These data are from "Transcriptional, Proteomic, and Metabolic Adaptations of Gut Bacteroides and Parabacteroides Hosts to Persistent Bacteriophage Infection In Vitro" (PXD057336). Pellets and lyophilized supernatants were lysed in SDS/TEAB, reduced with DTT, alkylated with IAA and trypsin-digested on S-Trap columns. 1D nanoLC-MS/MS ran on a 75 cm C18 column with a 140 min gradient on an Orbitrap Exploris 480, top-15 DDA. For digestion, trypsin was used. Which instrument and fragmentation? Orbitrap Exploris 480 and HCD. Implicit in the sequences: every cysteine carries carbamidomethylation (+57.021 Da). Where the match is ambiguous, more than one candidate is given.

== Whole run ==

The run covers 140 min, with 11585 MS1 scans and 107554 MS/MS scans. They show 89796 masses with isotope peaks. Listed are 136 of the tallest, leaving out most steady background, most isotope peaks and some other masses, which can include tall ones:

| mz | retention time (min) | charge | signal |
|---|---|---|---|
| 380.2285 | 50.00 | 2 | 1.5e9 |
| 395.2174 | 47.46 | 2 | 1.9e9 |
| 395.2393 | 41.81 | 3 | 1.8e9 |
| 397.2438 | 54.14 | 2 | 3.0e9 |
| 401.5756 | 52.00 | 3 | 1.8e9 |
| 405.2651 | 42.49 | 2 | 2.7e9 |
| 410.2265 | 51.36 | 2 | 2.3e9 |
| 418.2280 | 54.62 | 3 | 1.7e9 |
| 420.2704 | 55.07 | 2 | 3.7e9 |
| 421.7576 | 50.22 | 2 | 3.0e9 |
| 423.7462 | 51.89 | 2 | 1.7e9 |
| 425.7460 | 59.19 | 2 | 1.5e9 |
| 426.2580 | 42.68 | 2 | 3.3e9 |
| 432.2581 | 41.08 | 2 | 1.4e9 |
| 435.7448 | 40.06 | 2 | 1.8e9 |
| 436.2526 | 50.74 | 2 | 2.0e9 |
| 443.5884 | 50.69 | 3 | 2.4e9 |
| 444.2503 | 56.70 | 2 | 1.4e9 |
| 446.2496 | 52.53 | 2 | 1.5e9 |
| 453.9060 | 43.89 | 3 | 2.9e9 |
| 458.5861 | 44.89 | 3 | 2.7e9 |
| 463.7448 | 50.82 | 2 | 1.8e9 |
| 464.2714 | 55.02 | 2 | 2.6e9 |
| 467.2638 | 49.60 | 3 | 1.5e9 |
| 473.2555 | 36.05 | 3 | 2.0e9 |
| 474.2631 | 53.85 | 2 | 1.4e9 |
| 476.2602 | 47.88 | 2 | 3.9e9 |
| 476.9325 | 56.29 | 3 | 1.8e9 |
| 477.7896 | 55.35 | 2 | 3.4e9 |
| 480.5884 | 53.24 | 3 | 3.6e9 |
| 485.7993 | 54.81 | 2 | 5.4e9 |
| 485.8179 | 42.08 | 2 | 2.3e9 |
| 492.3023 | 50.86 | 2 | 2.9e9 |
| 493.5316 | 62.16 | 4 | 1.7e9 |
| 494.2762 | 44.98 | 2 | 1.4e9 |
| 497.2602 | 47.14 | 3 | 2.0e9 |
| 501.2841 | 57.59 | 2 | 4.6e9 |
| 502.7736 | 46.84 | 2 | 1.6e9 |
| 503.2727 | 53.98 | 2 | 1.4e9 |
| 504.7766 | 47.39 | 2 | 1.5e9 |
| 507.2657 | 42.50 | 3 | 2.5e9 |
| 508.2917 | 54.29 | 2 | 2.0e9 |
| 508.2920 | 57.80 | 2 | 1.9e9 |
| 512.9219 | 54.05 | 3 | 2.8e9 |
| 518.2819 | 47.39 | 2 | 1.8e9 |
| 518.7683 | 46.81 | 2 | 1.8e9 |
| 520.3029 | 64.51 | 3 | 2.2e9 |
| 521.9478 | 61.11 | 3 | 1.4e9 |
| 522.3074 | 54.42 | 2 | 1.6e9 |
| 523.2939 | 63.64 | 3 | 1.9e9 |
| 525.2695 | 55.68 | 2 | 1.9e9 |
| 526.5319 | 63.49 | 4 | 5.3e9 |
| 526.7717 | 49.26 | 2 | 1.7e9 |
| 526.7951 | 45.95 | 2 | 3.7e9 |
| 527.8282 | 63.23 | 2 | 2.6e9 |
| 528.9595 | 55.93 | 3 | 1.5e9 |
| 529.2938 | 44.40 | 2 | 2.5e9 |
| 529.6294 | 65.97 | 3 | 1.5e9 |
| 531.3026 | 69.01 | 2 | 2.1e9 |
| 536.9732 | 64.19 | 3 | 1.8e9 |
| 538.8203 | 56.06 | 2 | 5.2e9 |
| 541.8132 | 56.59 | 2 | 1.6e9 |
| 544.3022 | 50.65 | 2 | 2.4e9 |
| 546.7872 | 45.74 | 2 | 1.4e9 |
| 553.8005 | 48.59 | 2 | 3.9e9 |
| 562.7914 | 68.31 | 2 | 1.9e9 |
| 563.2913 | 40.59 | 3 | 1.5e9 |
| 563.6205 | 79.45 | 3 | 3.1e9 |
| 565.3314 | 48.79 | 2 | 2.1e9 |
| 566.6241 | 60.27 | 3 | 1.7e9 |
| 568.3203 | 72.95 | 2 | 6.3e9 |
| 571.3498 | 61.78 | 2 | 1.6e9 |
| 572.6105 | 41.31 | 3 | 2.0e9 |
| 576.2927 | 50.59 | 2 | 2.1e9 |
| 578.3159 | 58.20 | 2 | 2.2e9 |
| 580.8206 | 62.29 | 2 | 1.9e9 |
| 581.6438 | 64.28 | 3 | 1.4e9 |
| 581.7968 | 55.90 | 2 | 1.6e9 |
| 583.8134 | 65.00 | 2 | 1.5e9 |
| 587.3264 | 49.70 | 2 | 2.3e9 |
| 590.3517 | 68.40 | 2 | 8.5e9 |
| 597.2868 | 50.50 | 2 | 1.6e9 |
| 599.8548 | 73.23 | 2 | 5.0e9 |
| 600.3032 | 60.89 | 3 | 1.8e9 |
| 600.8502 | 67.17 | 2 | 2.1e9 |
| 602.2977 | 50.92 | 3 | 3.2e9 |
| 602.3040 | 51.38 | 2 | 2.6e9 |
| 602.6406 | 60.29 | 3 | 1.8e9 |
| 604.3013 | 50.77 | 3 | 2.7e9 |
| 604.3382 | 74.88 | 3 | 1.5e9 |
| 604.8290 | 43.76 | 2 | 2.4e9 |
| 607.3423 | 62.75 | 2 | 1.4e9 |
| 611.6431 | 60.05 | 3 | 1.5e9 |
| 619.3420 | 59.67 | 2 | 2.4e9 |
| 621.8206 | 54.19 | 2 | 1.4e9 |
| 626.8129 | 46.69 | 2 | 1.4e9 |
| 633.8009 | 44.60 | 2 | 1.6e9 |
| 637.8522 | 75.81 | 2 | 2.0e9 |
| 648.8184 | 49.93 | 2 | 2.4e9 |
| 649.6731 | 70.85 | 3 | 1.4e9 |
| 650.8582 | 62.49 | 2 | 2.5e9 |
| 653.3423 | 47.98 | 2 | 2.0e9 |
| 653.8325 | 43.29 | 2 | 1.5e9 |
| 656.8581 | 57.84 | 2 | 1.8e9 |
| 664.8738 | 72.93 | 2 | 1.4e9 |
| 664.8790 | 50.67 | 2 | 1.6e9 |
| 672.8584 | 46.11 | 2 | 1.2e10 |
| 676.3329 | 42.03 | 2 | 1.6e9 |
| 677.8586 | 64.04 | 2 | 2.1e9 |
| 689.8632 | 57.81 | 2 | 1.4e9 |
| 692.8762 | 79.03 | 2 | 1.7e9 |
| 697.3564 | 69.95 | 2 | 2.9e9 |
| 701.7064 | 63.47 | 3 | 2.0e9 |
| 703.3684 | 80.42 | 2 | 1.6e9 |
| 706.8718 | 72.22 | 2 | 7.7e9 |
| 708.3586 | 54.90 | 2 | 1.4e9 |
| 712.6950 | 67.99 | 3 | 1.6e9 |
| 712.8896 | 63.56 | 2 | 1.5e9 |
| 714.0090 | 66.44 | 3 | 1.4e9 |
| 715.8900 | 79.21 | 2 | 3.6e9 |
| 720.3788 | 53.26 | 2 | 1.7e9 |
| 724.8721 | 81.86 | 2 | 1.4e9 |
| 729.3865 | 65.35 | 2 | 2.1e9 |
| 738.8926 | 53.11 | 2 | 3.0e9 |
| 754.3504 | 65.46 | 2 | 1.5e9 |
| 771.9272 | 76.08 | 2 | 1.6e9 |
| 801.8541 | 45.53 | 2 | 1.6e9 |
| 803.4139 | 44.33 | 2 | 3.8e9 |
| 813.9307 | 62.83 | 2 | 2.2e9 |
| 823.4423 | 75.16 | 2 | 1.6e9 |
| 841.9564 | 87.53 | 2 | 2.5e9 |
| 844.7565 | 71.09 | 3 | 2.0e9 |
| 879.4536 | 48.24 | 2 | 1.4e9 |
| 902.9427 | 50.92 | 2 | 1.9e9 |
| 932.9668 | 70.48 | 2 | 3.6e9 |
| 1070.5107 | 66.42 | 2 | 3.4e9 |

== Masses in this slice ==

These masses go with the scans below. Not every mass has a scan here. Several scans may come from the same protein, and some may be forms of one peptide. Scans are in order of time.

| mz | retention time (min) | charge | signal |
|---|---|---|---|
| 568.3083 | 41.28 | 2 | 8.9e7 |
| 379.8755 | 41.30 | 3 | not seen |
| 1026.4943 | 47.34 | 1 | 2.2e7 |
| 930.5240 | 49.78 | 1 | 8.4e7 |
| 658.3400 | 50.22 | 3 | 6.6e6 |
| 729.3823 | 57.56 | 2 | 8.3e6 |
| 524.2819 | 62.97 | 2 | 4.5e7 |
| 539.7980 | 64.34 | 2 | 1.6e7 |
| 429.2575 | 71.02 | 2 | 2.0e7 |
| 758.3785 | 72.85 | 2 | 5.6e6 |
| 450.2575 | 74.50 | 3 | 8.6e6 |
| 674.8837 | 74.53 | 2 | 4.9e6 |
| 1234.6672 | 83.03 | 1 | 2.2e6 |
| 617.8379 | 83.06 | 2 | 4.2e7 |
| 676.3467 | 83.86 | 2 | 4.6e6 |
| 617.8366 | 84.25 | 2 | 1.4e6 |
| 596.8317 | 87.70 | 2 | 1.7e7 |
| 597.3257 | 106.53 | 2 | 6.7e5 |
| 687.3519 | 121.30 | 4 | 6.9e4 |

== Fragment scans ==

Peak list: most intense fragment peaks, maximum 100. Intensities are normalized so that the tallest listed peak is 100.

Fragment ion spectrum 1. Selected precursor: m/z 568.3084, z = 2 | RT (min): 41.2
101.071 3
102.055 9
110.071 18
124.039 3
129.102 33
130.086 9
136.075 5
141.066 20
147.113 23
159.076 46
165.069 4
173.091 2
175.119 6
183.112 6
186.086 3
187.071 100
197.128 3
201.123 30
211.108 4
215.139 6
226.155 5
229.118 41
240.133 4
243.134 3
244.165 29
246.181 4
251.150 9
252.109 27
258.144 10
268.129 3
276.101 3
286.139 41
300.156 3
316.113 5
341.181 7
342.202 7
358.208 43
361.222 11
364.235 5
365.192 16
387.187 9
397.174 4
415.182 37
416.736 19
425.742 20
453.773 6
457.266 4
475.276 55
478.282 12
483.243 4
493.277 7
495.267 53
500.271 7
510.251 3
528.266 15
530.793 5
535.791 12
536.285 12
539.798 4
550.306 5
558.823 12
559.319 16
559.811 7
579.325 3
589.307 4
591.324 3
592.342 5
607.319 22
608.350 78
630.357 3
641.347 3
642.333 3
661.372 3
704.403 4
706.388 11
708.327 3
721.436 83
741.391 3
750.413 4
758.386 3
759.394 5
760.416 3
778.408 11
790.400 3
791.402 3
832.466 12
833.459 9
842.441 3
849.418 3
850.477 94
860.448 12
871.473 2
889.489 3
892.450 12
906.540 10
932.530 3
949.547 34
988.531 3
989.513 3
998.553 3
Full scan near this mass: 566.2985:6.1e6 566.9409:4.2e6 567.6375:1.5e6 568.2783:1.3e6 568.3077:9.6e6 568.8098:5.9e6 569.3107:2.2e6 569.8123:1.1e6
Peptide matches:
1) GEVEIIHNPK, 0.99
From: Transcriptional regulator (DWZ32_10035, A0A3E4KUV3, Bacteroides intestinalis)
Explained peaks:
102.06	Imm-E
110.07	Imm-H
129.10	y1-H2O
130.09	y1-NH3
147.11	y1
159.08	a2
187.07	b2
201.12	int(EV-CO)
211.11	int(EV-H2O)
215.14	int(EI-CO)
226.16	y2-H2O
229.12	int(EV)
243.13	int(EI)
244.17	y2
251.15	int(IH)
252.11	int(HN)
258.14	a3
268.13	b3-H2O
286.14	b3
341.18	y3-NH3
342.20	int(VEI)
358.21	y3
361.22	y6^2+
364.24	int(IIH)
365.19	int(IHN)
387.19	a4
397.17	b4-H2O
415.18	b4
416.74	y7-H2O^2+
425.74	y7^2+
475.28	y8^2+
493.28	int(EIIH)
495.27	y4
500.27	a5
510.25	b5-H2O
528.27	b5
530.79	y9-H2O^2+
539.80	y9^2+
591.32	y5-NH3
608.35	y5
641.35	b6
704.40	y6-NH3
721.44	y6
750.41	a7
778.41	b7
832.47	y7-H2O
850.48	y7
892.45	b8
949.55	y8
989.51	b9

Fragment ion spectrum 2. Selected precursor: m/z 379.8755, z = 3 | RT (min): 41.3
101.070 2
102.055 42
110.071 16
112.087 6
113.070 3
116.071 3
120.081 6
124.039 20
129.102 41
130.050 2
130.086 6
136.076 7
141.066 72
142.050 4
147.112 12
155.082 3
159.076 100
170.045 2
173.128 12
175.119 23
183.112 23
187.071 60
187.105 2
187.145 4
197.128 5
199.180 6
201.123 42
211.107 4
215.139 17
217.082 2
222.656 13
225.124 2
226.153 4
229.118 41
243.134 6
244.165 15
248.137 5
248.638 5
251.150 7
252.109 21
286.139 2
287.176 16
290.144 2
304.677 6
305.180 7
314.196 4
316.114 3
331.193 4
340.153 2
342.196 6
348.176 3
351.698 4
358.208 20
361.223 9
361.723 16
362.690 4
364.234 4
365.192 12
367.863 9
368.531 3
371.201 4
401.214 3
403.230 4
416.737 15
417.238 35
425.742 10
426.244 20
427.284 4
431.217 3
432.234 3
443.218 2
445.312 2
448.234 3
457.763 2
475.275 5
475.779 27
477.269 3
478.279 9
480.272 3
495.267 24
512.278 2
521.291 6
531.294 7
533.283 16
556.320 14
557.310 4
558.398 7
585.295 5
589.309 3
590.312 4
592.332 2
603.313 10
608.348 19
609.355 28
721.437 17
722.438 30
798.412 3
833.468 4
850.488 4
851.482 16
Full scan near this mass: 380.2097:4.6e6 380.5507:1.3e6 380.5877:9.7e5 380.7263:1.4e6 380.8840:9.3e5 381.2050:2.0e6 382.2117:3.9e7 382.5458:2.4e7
Peptide matches:
1) GEVEIIHNPK isolated at M+2, 0.99
From: Transcriptional regulator (DWZ32_10035, A0A3E4KUV3, Bacteroides intestinalis)
Explained peaks:
102.06	Imm-E
110.07	Imm-H
129.10	y1-H2O
130.09	y1-NH3
147.11	y1
159.08	a2
187.07	b2
226.15	y2-H2O
244.17	y2
248.14	y4^2+
286.14	b3
304.68	y5^2+
305.18	y5^2+ isotope
358.21	y3
361.22	y6^2+
361.72	y6^2+ isotope
364.23	int(IIH)
365.19	int(IHN)
416.74	y7-H2O^2+
417.24	y7-H2O^2+ isotope
425.74	y7^2+
426.24	y7^2+ isotope
475.28	y8^2+
475.78	y8^2+ isotope
478.28	int(IIHN)
495.27	y4
608.35	y5
609.36	y5 isotope
721.44	y6
722.44	y6 isotope

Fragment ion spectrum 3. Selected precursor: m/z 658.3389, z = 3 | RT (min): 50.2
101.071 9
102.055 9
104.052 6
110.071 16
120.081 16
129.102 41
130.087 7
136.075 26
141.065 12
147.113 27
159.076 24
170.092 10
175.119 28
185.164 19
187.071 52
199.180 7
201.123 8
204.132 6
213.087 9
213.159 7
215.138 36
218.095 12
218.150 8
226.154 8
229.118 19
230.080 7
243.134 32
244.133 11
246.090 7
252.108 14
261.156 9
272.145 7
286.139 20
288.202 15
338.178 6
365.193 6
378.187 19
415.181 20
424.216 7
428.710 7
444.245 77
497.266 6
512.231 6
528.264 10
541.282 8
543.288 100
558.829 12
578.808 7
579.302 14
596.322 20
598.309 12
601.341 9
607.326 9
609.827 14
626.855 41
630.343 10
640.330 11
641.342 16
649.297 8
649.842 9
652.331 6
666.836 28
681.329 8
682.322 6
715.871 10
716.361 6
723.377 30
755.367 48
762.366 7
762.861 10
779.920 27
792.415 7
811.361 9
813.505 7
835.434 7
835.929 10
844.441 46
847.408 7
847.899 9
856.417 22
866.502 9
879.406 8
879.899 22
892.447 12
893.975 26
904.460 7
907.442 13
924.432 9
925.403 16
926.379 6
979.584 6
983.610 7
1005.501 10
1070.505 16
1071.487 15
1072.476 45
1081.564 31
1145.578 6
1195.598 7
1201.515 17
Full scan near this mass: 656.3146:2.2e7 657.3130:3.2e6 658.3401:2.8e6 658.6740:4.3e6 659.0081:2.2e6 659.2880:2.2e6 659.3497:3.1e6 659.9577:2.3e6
Against scan 1, this peptide measures about 837.39 Da heavier. Shared peaks include scan 1's b2, b3, b4, b5 and b8. Moved by the same mass, divided by the ion's charge: that scan's y2 to 1081.56 (y10 here), y3 to 1195.60 (y11 here), y6^2+ to 779.92 (y14^2+ here), y7^2+ to 844.44 (y15^2+ here), y8^2+ to 893.98 (y16^2+ here).
Peptide matches:
1) GEVEIIHNPKTPDPVGDR, 0.99
From: Transcriptional regulator (DWZ32_10035, A0A3E4KUV3, Bacteroides intestinalis)
Explained peaks:
102.06	Imm-E
110.07	Imm-H
159.08	a2
175.12	y1
187.07	b2
201.12	int(EV-CO)
213.09	int(PD)
215.14	int(EI-CO)
226.15	int(PK)
229.12	int(EV)
243.13	int(EI)
252.11	int(HN)
272.15	y5^2+
286.14	b3
365.19	int(IHN)
378.19	y7^2+
415.18	b4
428.71	y8^2+
528.26	b5
541.28	y10^2+
543.29	y5
596.32	y16^3+
598.31	y11^2+
609.83	b11^2+
649.84	b12-NH3^2+
652.33	precursor-H2O^3+
666.84	y12^2+
715.87	b13^2+
723.38	y13^2+
755.37	y7
779.92	y14^2+
835.43	y15-H2O^2+
835.93	y15-NH3^2+
844.44	y15^2+
856.42	y8
892.45	b8
893.98	y16^2+
1081.56	y10
1195.60	y11

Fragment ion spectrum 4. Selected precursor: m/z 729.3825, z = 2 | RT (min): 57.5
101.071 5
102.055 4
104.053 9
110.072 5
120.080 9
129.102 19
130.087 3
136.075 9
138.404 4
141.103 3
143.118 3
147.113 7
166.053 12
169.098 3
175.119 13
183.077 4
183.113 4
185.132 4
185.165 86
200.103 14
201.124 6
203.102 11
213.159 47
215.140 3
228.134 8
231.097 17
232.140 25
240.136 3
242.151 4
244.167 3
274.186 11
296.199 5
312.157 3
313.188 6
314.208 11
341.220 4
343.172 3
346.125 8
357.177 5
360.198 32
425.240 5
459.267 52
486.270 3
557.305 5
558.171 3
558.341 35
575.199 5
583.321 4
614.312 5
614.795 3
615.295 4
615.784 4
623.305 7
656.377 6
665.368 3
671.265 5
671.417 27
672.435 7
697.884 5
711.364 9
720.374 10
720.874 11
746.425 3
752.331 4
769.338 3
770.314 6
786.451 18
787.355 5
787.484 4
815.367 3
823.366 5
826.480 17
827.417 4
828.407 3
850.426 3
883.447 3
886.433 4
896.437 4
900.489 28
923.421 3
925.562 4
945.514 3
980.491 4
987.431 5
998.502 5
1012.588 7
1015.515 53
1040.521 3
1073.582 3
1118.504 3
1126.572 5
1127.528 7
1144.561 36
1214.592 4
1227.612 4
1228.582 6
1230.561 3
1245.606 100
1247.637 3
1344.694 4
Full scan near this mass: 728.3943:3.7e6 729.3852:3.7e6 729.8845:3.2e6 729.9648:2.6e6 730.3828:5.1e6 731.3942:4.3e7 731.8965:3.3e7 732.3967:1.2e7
Peptide matches:
1) LVTEDNDLVVQGR, 0.99
From: ATP-dependent 6-phosphofructokinase (pfkA, A0A414LEL2, Bacteroides intestinalis)
Explained peaks:
101.07	Imm-Q
102.06	Imm-E
175.12	y1
183.11	int(VT-H2O)
185.17	a2
201.12	int(VT)
203.10	int(TE-CO)
213.16	b2
228.13	int(VQ)
231.10	int(TE)
232.14	y2
296.20	b3-H2O
314.21	b3
343.17	y3-NH3
346.13	int(TED)
360.20	y3
425.24	b4-H2O
459.27	y4
558.34	y5
614.80	y11-NH3^2+
615.30	y11-NH3^2+ isotope
623.31	y11^2+
671.42	y6
720.37	precursor-H2O^2+
720.87	precursor-NH3^2+
769.34	b7-H2O
770.31	b7-NH3
786.45	y7
900.49	y8
1015.52	y9
1127.53	y10-NH3
1144.56	y10
1228.58	y11-NH3
1245.61	y11

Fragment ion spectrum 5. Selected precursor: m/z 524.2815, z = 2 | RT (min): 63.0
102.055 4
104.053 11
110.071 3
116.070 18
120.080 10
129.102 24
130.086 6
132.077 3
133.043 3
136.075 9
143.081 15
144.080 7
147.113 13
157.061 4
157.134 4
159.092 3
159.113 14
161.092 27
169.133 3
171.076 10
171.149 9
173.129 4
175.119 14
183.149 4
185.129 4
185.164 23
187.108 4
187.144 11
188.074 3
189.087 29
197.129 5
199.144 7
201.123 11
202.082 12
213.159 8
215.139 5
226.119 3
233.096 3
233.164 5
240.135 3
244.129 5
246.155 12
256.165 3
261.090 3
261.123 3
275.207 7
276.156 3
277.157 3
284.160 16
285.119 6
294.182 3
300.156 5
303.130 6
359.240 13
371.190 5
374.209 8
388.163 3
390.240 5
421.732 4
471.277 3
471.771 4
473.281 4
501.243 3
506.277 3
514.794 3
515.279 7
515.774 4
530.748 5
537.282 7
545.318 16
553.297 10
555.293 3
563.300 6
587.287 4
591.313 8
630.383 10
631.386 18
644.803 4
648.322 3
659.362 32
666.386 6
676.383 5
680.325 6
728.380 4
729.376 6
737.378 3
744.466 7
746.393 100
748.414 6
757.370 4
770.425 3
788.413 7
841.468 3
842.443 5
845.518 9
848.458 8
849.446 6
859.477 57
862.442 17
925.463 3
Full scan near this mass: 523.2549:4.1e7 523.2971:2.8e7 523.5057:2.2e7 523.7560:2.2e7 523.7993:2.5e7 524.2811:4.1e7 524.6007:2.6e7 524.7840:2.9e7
Peptide matches:
1) STLSNWIAR, 0.99
From: Transcriptional regulator (DWZ32_10035, A0A3E4KUV3, Bacteroides intestinalis)
Explained peaks:
157.13	int(IA-CO)
159.09	Imm-W
161.09	a2
171.08	b2-H2O
173.13	int(LS-CO)
175.12	y1
185.13	int(IA)
187.14	int(TL-CO)
189.09	b2
197.13	int(TL-H2O)
201.12	int(LS)
202.08	int(SN)
215.14	int(TL)
246.16	y2
284.16	b3-H2O
359.24	y3
371.19	b4-H2O
388.16	int(SNW)
421.73	y7-NH3^2+
501.24	int(LSNW)
515.28	precursor-H2O^2+
515.77	precursor-NH3^2+
545.32	y4
659.36	y5
728.38	y6-H2O
746.39	y6
841.47	y7-H2O
842.44	y7-NH3
859.48	y7
Looks chimeric with: SVGEIMSIGR (2+, m/z 524.78): b2 187.11, b3 244.13, y5 563.30, y6 676.38, y8 862.44

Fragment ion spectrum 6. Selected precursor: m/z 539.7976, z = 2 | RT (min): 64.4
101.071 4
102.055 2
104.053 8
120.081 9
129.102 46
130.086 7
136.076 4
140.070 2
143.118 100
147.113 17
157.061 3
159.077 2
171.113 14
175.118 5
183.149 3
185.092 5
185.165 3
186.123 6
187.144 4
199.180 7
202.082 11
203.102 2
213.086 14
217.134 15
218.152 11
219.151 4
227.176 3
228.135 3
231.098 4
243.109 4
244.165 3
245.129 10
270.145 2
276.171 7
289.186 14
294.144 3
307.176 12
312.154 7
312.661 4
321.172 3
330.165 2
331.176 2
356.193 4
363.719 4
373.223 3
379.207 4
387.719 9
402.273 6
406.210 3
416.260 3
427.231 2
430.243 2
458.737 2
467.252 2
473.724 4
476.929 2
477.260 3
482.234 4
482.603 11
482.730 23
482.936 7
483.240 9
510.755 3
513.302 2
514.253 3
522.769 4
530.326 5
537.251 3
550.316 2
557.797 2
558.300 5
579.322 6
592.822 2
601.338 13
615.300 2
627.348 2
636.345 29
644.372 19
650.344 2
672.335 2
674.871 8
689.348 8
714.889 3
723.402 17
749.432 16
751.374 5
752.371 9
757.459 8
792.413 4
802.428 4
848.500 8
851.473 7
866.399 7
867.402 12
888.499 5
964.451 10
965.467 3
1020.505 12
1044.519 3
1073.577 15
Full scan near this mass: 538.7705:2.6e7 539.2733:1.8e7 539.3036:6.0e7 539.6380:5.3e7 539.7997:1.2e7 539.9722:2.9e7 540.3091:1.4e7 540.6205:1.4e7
Peptide matches:
1) ETVLGYIQR, 0.90
From: ATP-dependent 6-phosphofructokinase (pfkA, A0A414LEL2, Bacteroides intestinalis)
Explained peaks:
101.07	Imm-Q
102.06	a1
136.08	Imm-Y
175.12	y1
203.10	a2
213.09	b2-H2O
231.10	b2
312.15	b3-H2O
330.17	b3
416.26	y3
579.32	y4
636.35	y5
749.43	y6
848.50	y7
Looks chimeric with: GIPFKGQMLNQIAAK (3+, m/z 539.30): y1 147.11, b2 171.11, y3 289.19, y4 402.27, y5 530.33, y6 644.37, y7 757.46, y8 888.50, y10 1073.58

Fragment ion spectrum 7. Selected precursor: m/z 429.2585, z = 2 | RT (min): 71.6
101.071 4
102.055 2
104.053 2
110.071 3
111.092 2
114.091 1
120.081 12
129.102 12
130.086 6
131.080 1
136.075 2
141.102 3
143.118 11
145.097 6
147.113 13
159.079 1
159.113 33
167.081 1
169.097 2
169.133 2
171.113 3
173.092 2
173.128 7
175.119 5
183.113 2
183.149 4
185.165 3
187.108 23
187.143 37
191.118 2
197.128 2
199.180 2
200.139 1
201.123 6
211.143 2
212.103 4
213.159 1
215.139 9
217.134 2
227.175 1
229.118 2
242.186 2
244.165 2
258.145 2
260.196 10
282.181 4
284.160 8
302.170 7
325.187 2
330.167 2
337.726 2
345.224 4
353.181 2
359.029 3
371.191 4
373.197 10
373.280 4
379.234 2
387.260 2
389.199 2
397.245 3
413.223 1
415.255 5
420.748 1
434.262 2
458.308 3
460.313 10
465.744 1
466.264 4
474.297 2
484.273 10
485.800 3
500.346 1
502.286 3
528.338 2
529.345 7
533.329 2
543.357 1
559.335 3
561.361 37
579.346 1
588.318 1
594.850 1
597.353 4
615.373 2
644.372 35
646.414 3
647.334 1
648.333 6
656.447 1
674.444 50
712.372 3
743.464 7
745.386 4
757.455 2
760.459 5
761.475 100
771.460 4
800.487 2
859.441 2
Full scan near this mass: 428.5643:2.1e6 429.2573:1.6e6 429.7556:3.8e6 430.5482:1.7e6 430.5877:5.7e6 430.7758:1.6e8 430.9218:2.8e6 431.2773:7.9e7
Peptide matches:
1) IEQLINK, 0.30
2) IEQILNK, 0.30
3) LGAENLLK, 0.10
4) something unlisted, 0.30
From: Uncharacterized protein (BILFYP9_02426, A0A6N2V2K9, Bacteroides intestinalis), if the peptide is right
Explained peaks for the leading candidate:
101.07	Imm-Q
102.06	Imm-E
129.10	y1-H2O
130.09	y1-NH3
147.11	y1
215.14	a2
244.17	y4^2+
353.18	b3-H2O
371.19	b3
420.75	precursor-NH3^2+
466.26	b4-H2O
484.27	b4
579.35	b5-H2O
597.35	b5
615.37	y5
Looks chimeric with: TLDALGLR (2+, m/z 429.75): y1 175.12, b3 330.17, y3 345.22, y4 458.31, y5 529.35, y6 644.37, y7 757.46

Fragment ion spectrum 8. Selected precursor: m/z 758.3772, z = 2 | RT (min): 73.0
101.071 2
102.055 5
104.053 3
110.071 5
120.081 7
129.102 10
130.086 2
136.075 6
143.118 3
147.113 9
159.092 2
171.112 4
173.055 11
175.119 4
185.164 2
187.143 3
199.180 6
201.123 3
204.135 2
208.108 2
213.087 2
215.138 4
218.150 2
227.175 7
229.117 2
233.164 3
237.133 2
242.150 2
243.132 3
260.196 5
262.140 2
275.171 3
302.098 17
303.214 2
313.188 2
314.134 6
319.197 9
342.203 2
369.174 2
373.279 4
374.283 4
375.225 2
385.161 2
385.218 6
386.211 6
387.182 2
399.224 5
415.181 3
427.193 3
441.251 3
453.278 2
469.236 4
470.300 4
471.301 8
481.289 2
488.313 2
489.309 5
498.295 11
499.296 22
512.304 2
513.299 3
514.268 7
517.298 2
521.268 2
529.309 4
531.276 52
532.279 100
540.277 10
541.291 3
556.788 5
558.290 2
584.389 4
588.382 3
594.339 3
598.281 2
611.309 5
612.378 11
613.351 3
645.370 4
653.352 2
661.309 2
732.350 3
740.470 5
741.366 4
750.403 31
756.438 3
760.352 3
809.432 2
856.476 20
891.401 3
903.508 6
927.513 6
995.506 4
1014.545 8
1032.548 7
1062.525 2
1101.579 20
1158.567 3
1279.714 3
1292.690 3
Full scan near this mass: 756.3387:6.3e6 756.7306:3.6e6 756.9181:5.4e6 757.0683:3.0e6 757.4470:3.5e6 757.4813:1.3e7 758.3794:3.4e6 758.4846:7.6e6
Peptide matches:
1) GDEISSAPLEEIAGK, 0.99
From: ATP-dependent 6-phosphofructokinase (pfkA, A0A414LEL2, Bacteroides intestinalis)
Explained peaks:
102.06	Imm-E
129.10	y1-H2O
130.09	y1-NH3
147.11	y1
173.06	b2
204.14	y2
275.17	y3
302.10	b3
415.18	b4
517.30	y5
856.48	y8
927.51	y9
1014.55	y10
1101.58	y11

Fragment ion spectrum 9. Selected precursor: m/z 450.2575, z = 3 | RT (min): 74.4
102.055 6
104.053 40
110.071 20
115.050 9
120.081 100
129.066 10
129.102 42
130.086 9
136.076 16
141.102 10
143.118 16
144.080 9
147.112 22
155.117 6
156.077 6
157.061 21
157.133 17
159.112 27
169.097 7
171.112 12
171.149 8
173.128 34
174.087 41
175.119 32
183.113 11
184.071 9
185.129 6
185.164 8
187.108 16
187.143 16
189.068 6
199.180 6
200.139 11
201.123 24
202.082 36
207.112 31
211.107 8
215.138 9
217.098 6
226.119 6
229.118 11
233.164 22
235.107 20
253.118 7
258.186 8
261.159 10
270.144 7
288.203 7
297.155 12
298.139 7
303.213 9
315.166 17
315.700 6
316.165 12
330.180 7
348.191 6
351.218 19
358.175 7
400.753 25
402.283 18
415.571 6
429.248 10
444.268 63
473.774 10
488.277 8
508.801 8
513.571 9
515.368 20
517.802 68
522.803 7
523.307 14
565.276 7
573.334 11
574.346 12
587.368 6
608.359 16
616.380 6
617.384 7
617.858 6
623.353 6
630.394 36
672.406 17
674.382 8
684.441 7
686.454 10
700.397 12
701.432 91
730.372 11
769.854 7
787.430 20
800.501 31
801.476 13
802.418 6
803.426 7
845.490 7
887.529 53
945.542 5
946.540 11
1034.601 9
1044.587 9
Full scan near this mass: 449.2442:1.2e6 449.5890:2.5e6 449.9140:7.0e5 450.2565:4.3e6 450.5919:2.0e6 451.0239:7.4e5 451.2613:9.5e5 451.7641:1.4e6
Peptide matches:
1) NSLFSVADIVKR, 0.99
From: Transcriptional regulator (DWZ32_10035, A0A3E4KUV3, Bacteroides intestinalis)
Explained peaks:
120.08	Imm-F
143.12	int(VA-CO)
159.11	int(SV-CO)
169.10	int(SV-H2O)
171.11	int(VA)
173.13	int(SL-CO)
174.09	a2
175.12	y1
183.11	int(SL-H2O)
184.07	b2-H2O
187.11	int(SV)
201.12	int(SL)
202.08	b2
207.11	int(FS-CO)
217.10	int(FS-H2O)
229.12	int(DI)
233.16	int(LF-CO)
235.11	int(FS)
258.19	y4^2+
261.16	int(LF)
297.16	b3-H2O
298.14	b3-NH3
303.21	y2
315.17	b3
315.70	y5^2+
330.18	int(SLF-H2O)
348.19	int(SLF)
351.22	y6^2+
400.75	y7^2+
402.28	y3
444.27	y8^2+
508.80	y9-H2O^2+
515.37	y4
517.80	y9^2+
574.35	y10^2+
617.86	y11^2+
630.39	y5
701.43	y6
800.50	y7
887.53	y8
1034.60	y9

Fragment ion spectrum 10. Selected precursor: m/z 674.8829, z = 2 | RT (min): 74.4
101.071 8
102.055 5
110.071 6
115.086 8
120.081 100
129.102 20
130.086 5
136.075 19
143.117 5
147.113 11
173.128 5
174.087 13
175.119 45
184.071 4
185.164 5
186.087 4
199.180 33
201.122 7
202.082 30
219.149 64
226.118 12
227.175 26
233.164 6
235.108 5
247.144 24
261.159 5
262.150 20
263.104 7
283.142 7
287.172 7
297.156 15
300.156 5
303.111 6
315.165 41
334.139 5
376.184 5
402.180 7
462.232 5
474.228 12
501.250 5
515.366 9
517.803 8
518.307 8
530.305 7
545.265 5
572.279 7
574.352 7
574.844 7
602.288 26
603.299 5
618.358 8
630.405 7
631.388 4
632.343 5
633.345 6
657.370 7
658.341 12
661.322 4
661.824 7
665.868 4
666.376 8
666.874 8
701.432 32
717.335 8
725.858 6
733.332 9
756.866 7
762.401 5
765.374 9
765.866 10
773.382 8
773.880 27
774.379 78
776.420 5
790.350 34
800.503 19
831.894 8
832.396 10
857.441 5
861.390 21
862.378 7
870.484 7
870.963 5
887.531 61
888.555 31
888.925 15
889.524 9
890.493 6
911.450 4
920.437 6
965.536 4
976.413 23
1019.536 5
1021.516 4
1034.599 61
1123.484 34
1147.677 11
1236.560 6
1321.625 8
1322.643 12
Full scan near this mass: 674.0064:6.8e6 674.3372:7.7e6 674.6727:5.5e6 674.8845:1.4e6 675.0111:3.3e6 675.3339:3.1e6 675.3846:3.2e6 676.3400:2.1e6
The same neutral mass as scan 9, in a different charge state and at about the same time. The peaks in common include that scan's y1, y4, y6, y7, y8, y9, y9^2+ and y10^2+.
Peptide matches:
1) NSLFSVADIVKR, 0.99
From: Transcriptional regulator (DWZ32_10035, A0A3E4KUV3, Bacteroides intestinalis)
Explained peaks:
120.08	Imm-F
174.09	a2
175.12	y1
184.07	b2-H2O
202.08	b2
287.17	a3
297.16	b3-H2O
300.16	int(ADI)
315.17	b3
462.23	b4
515.37	y4
517.80	y9^2+
518.31	y9^2+ isotope
574.35	y10^2+
666.38	precursor-NH3^2+
666.87	precursor-NH3^2+ isotope
701.43	y6
800.50	y7
887.53	y8
1034.60	y9
1147.68	y10
Looks chimeric with: ILFDAGMGAPDSR (2+, m/z 675.33): b2 227.18, y2 262.15, y4 474.23, y5 545.27, y6 602.29, y7 733.33, y8 790.35, y9 861.39, y10 976.41, y11 1123.48, y12 1236.56

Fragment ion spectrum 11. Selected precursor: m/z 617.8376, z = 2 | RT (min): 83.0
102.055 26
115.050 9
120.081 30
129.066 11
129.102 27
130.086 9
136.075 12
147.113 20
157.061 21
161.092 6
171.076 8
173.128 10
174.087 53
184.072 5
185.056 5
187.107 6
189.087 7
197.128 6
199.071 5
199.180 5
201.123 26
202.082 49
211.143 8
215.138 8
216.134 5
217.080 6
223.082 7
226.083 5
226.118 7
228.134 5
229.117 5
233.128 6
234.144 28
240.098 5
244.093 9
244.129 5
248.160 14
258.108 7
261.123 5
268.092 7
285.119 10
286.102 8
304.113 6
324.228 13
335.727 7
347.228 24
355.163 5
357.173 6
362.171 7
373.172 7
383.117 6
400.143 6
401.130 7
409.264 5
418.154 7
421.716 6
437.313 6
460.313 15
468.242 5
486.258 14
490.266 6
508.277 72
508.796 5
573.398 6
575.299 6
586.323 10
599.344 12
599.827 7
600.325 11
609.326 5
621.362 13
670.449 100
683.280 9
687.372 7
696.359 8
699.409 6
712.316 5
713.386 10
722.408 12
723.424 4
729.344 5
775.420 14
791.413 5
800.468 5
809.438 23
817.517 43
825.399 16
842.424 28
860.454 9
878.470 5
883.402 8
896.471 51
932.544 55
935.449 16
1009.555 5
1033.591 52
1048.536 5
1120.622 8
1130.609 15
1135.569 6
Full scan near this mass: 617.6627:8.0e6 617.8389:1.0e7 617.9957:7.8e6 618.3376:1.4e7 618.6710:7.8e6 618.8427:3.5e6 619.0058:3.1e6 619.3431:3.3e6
Peptide matches:
1) NSTDFPLLLSK, 0.99
From: Transcriptional regulator (DWZ32_10035, A0A3E4KUV3, Bacteroides intestinalis)
Explained peaks:
120.08	Imm-F
129.10	y1-H2O
130.09	y1-NH3
147.11	y1
161.09	int(ST-CO)
171.08	int(ST-H2O)
173.13	int(LS-CO)
174.09	a2
184.07	b2-H2O
185.06	b2-NH3
189.09	int(ST)
199.07	int(TD-H2O)
201.12	int(LS)
202.08	b2
211.14	int(PL)
216.13	y2-H2O
217.08	int(TD)
234.14	y2
285.12	b3-H2O
286.10	b3-NH3
304.11	int(STD)
324.23	int(PLL)
335.73	y6^2+
347.23	y3
400.14	b4-H2O
401.13	b4-NH3
409.26	y7^2+
418.15	b4
437.31	int(PLLL)
460.31	y4
573.40	y5
609.33	precursor-NH3^2+
670.45	y6
817.52	y7
932.54	y8
1033.59	y9
1120.62	y10
Looks chimeric with: DKEILNELSSTLPYTK (3+, m/z 617.66): b2 244.13, y2 248.16, b3 373.17, b4 486.26, y4 508.28, y5 621.36, b6 713.39, y6 722.41, y7 809.44, b7 842.42, y8 896.47, y9 1009.56

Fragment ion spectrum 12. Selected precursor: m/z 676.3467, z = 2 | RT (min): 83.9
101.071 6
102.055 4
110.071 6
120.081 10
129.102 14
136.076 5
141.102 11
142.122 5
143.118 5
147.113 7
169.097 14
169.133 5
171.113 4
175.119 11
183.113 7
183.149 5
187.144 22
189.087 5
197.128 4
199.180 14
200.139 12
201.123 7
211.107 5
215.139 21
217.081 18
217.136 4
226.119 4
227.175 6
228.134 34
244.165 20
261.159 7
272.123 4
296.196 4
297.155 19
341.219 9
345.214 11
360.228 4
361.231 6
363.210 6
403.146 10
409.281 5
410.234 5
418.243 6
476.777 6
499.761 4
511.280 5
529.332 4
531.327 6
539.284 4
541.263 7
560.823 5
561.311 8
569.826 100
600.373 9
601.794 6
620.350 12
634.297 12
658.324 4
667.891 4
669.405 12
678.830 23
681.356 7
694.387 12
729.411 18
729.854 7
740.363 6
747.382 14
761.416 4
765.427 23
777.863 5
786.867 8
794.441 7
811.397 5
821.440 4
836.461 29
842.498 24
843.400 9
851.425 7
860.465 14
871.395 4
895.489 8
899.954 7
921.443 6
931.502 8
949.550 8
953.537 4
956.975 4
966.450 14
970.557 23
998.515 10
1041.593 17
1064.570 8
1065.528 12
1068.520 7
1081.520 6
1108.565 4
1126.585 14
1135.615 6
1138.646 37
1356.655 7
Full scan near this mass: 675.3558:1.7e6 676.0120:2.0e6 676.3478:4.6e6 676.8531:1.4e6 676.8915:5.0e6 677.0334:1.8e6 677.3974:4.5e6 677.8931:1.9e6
Peptide matches:
1) TDADLAAYLGVSR, 0.90
From: Transcriptional regulator (DWZ32_10035, A0A3E4KUV3, Bacteroides intestinalis)
Explained peaks:
136.08	Imm-Y
175.12	y1
189.09	a2
217.08	b2
403.15	b4
418.24	y4
531.33	y5
694.39	y6
765.43	y7
836.46	y8
949.55	y9
1064.57	y10
1135.62	y11
Looks chimeric with: ITPAQLEAAITPK (2+, m/z 676.89): y1 147.11, b2 215.14, y2 244.17, y3 345.21, y5 529.33, y6 600.37, y7 729.41, y8 842.50, b9 895.49, y9 970.56, y10 1041.59, y11 1138.65

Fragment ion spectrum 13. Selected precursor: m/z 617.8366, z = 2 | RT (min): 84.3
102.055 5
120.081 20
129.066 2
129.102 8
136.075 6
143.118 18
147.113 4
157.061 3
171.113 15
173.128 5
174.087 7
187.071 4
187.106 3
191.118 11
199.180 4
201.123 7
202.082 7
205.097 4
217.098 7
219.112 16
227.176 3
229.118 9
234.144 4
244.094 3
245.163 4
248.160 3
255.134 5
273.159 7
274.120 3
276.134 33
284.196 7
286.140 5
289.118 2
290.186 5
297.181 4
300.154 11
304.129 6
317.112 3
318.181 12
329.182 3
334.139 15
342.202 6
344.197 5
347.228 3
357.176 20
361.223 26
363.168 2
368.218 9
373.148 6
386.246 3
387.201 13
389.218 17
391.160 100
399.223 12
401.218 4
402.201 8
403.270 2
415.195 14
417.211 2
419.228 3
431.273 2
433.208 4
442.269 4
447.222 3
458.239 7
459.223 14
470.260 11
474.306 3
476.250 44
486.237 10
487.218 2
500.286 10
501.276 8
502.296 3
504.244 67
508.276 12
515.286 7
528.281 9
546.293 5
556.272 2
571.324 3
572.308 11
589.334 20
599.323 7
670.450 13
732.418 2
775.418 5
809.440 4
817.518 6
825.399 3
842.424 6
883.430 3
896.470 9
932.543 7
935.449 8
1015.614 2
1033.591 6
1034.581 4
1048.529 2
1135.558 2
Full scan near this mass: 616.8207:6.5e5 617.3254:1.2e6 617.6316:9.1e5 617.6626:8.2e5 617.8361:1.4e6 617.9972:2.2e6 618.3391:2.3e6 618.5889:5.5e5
The same precursor as scan 11. Shared peaks include that scan's b2, y1, y2, y3, y6, y7, y8 and y9.
Peptide matches:
1) NSTDFPLLLSK, 0.90
From: Transcriptional regulator (DWZ32_10035, A0A3E4KUV3, Bacteroides intestinalis)
Explained peaks:
120.08	Imm-F
129.10	y1-H2O
147.11	y1
174.09	a2
202.08	b2
234.14	y2
347.23	y3
670.45	y6
817.52	y7
932.54	y8
1033.59	y9
Looks chimeric with: DKEILNELSSTLPYTK (3+, m/z 617.66): y2 248.16, y4 508.28, y7 809.44, b7 842.42, y8 896.47

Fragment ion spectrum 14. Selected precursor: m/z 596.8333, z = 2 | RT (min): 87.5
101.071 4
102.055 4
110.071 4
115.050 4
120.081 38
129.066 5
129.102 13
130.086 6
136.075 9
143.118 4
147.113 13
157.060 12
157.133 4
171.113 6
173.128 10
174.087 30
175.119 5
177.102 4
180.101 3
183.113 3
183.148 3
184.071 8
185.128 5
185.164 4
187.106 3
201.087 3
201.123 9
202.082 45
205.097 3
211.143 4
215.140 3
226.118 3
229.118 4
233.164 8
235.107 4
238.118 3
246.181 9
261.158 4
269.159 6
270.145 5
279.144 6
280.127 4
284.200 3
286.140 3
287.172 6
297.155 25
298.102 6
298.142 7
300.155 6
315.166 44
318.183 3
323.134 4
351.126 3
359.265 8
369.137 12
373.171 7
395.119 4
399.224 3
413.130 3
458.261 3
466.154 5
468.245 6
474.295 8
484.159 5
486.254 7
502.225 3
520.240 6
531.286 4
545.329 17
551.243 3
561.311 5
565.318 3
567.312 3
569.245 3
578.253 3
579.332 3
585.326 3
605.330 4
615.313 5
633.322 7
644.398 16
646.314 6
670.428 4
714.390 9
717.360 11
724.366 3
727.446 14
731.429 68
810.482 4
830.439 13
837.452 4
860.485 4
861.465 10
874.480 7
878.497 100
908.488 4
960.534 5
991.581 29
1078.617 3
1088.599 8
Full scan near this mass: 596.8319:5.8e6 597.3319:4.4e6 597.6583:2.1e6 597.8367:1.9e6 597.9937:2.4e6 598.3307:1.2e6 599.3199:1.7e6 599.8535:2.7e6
Compared with scan 9, the neutral mass is about 156.10 Da lighter. Shared peaks include that scan's b2 and b3. Moved by the same mass: that scan's y2 to 147.11 (y1 here), y3 to 246.18 (y2 here), y4 to 359.27 (y3 here), y5 to 474.30 (y4 here), y6 to 545.33 (y5 here).
Peptide matches:
1) NSLFSVADIVK, 0.99
From: Transcriptional regulator (DWZ32_10035, A0A3E4KUV3, Bacteroides intestinalis)
Explained peaks:
120.08	Imm-F
129.10	y1-H2O
130.09	y1-NH3
143.12	int(VA-CO)
147.11	y1
171.11	int(VA)
173.13	int(SL-CO)
174.09	a2
183.11	int(SL-H2O)
184.07	b2-H2O
187.11	int(SV)
201.12	int(SL)
202.08	b2
229.12	int(DI)
233.16	int(LF-CO)
235.11	int(FS)
246.18	y2
261.16	int(LF)
286.14	int(VAD)
287.17	a3
297.16	b3-H2O
298.14	b3-NH3
300.16	int(ADI)
315.17	b3
359.27	y3
373.17	int(SVAD)
399.22	int(VADI)
474.30	y4
545.33	y5
644.40	y6
731.43	y7
860.49	y8-H2O
861.47	y8-NH3
878.50	y8
991.58	y9
1078.62	y10

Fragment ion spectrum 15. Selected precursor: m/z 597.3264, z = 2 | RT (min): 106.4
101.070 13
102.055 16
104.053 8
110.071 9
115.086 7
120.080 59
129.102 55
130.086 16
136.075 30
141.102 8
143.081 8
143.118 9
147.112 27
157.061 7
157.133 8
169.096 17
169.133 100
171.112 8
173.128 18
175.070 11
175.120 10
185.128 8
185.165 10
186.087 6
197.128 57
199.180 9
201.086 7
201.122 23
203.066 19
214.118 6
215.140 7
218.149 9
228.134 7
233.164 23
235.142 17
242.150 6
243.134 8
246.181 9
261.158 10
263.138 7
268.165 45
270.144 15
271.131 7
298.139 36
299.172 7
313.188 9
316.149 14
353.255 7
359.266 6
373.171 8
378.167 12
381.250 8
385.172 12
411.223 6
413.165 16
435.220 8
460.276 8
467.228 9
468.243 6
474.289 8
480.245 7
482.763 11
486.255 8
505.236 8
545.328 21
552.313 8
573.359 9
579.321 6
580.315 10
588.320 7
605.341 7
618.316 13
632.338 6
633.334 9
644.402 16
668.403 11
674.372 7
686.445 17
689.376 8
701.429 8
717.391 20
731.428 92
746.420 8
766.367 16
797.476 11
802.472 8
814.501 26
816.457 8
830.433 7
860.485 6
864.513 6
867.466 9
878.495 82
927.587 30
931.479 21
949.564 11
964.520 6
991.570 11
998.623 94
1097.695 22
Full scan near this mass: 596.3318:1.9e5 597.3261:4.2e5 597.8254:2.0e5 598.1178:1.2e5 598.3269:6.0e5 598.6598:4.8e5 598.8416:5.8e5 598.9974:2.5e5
Peptide matches:
1) DSLFSVADIVK, 0.99
From: Transcriptional regulator (DWZ32_10035, A0A3E4KUV3, Bacteroides intestinalis) (or a close relative)
Explained peaks:
120.08	Imm-F
129.10	y1-H2O
130.09	y1-NH3
147.11	y1
175.07	a2
203.07	b2
246.18	y2
298.14	b3-H2O
316.15	b3
359.27	y3
373.17	int(SVAD)
435.22	int(SLFS)
474.29	y4
545.33	y5
588.32	precursor-H2O^2+
644.40	y6
731.43	y7
860.49	y8-H2O
878.50	y8

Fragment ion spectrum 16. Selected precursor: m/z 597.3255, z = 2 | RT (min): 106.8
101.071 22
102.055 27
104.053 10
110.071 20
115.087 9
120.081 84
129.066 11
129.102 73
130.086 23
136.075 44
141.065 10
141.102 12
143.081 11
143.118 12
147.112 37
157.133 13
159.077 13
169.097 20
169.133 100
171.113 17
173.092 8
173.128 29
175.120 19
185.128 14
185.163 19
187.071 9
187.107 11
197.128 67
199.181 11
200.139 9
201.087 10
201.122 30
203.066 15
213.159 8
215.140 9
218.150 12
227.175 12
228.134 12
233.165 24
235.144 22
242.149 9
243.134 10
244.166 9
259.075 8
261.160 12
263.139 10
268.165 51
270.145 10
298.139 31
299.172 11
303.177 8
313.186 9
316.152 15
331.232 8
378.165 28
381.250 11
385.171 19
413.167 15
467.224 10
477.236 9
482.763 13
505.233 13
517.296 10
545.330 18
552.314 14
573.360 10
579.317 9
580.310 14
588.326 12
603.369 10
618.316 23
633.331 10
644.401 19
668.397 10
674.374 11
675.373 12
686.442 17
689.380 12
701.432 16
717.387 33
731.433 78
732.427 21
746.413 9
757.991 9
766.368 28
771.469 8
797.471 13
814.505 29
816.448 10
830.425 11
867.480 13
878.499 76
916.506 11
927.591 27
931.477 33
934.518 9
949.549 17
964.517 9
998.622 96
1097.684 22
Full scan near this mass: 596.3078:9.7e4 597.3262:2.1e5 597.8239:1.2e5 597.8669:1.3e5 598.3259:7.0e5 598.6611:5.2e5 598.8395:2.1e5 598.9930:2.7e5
Same precursor as scan 15 and at about the same time. Shared peaks include that scan's b2, b3, y1, y5, y6, y7 and y8.
Peptide matches:
1) DSLFSVADIVK, 0.99
From: Transcriptional regulator (DWZ32_10035, A0A3E4KUV3, Bacteroides intestinalis) (or a close relative)
Explained peaks:
120.08	Imm-F
129.10	y1-H2O
130.09	y1-NH3
147.11	y1
203.07	b2
298.14	b3-H2O
316.15	b3
545.33	y5
588.33	precursor-H2O^2+
644.40	y6
731.43	y7
878.50	y8

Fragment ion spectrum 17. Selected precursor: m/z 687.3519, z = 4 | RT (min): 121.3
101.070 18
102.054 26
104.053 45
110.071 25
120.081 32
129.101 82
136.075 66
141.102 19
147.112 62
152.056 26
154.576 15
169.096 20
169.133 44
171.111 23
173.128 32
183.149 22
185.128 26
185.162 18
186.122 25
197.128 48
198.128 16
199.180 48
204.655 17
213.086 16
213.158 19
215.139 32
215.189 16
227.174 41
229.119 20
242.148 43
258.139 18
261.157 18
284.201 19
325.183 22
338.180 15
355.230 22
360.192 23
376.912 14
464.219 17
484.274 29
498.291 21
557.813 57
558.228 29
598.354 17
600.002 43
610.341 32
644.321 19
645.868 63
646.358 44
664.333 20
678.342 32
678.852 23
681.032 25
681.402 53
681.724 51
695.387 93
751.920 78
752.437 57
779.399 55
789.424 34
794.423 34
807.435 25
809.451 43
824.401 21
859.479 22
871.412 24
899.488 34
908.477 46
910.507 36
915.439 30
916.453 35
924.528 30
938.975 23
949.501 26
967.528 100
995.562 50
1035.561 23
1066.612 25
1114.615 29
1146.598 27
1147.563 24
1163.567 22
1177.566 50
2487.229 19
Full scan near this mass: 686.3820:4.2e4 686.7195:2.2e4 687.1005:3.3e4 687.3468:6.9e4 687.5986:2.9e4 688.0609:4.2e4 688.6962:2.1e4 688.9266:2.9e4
Peptide matches: none found
Some peaks fit a peptide that may have been co-isolated: GKGAAIGAAVGAAVGTGAGVAIGHK (3+, m/z 687.72): y1 147.11, y7 681.40, y8 752.44, y10 910.51, b12 924.53, y11 967.53, b13 995.56

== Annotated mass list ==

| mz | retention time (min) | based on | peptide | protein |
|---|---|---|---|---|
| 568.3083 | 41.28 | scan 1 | GEVEIIHNPK | Transcriptional regulator (A0A3E4KUV3) |
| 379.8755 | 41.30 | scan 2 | GEVEIIHNPK isolated at M+2 | Transcriptional regulator (A0A3E4KUV3) |
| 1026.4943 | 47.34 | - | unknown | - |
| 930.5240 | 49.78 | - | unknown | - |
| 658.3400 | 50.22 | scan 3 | GEVEIIHNPKTPDPVGDR | Transcriptional regulator (A0A3E4KUV3) |
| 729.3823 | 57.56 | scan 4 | LVTEDNDLVVQGR | pfkA |
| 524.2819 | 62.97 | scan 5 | STLSNWIAR | Transcriptional regulator (A0A3E4KUV3) |
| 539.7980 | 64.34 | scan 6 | ETVLGYIQR | pfkA |
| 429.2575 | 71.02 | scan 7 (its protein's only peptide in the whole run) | IEQLINK (only a guess) | Uncharacterized protein (A0A6N2V2K9), if the peptide is right (rests on one peptide) |
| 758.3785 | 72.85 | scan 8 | GDEISSAPLEEIAGK | pfkA |
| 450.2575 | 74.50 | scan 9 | NSLFSVADIVKR | Transcriptional regulator (A0A3E4KUV3) |
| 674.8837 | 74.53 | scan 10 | NSLFSVADIVKR | Transcriptional regulator (A0A3E4KUV3) |
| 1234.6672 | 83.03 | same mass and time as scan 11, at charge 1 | NSTDFPLLLSK | Transcriptional regulator (A0A3E4KUV3) |
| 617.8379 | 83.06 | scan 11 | NSTDFPLLLSK | Transcriptional regulator (A0A3E4KUV3) |
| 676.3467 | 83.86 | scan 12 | TDADLAAYLGVSR | Transcriptional regulator (A0A3E4KUV3) |
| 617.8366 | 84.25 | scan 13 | NSTDFPLLLSK | Transcriptional regulator (A0A3E4KUV3) |
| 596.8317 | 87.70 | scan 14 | NSLFSVADIVK | Transcriptional regulator (A0A3E4KUV3) |
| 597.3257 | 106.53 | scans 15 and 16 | DSLFSVADIVK | Transcriptional regulator (A0A3E4KUV3) (or a close relative) |
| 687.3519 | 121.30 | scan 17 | unknown | - |

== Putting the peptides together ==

- Scans 1, 2, 3, 5, 9, 10, 11, 12, 13, 14, 15 and 16: 8 peptides of Transcriptional regulator (DWZ32_10035, A0A3E4KUV3, Bacteroides intestinalis). These scans cover residues 6-17, 26-58 and 88-105 of its 240 residues. 1 of the peptides could also come from a close relative.
- Scans 4, 6 and 8: 3 peptides of ATP-dependent 6-phosphofructokinase (pfkA, A0A414LEL2, Bacteroides intestinalis). These scans cover residues 256-264, 300-314 and 317-329 of its 336 residues.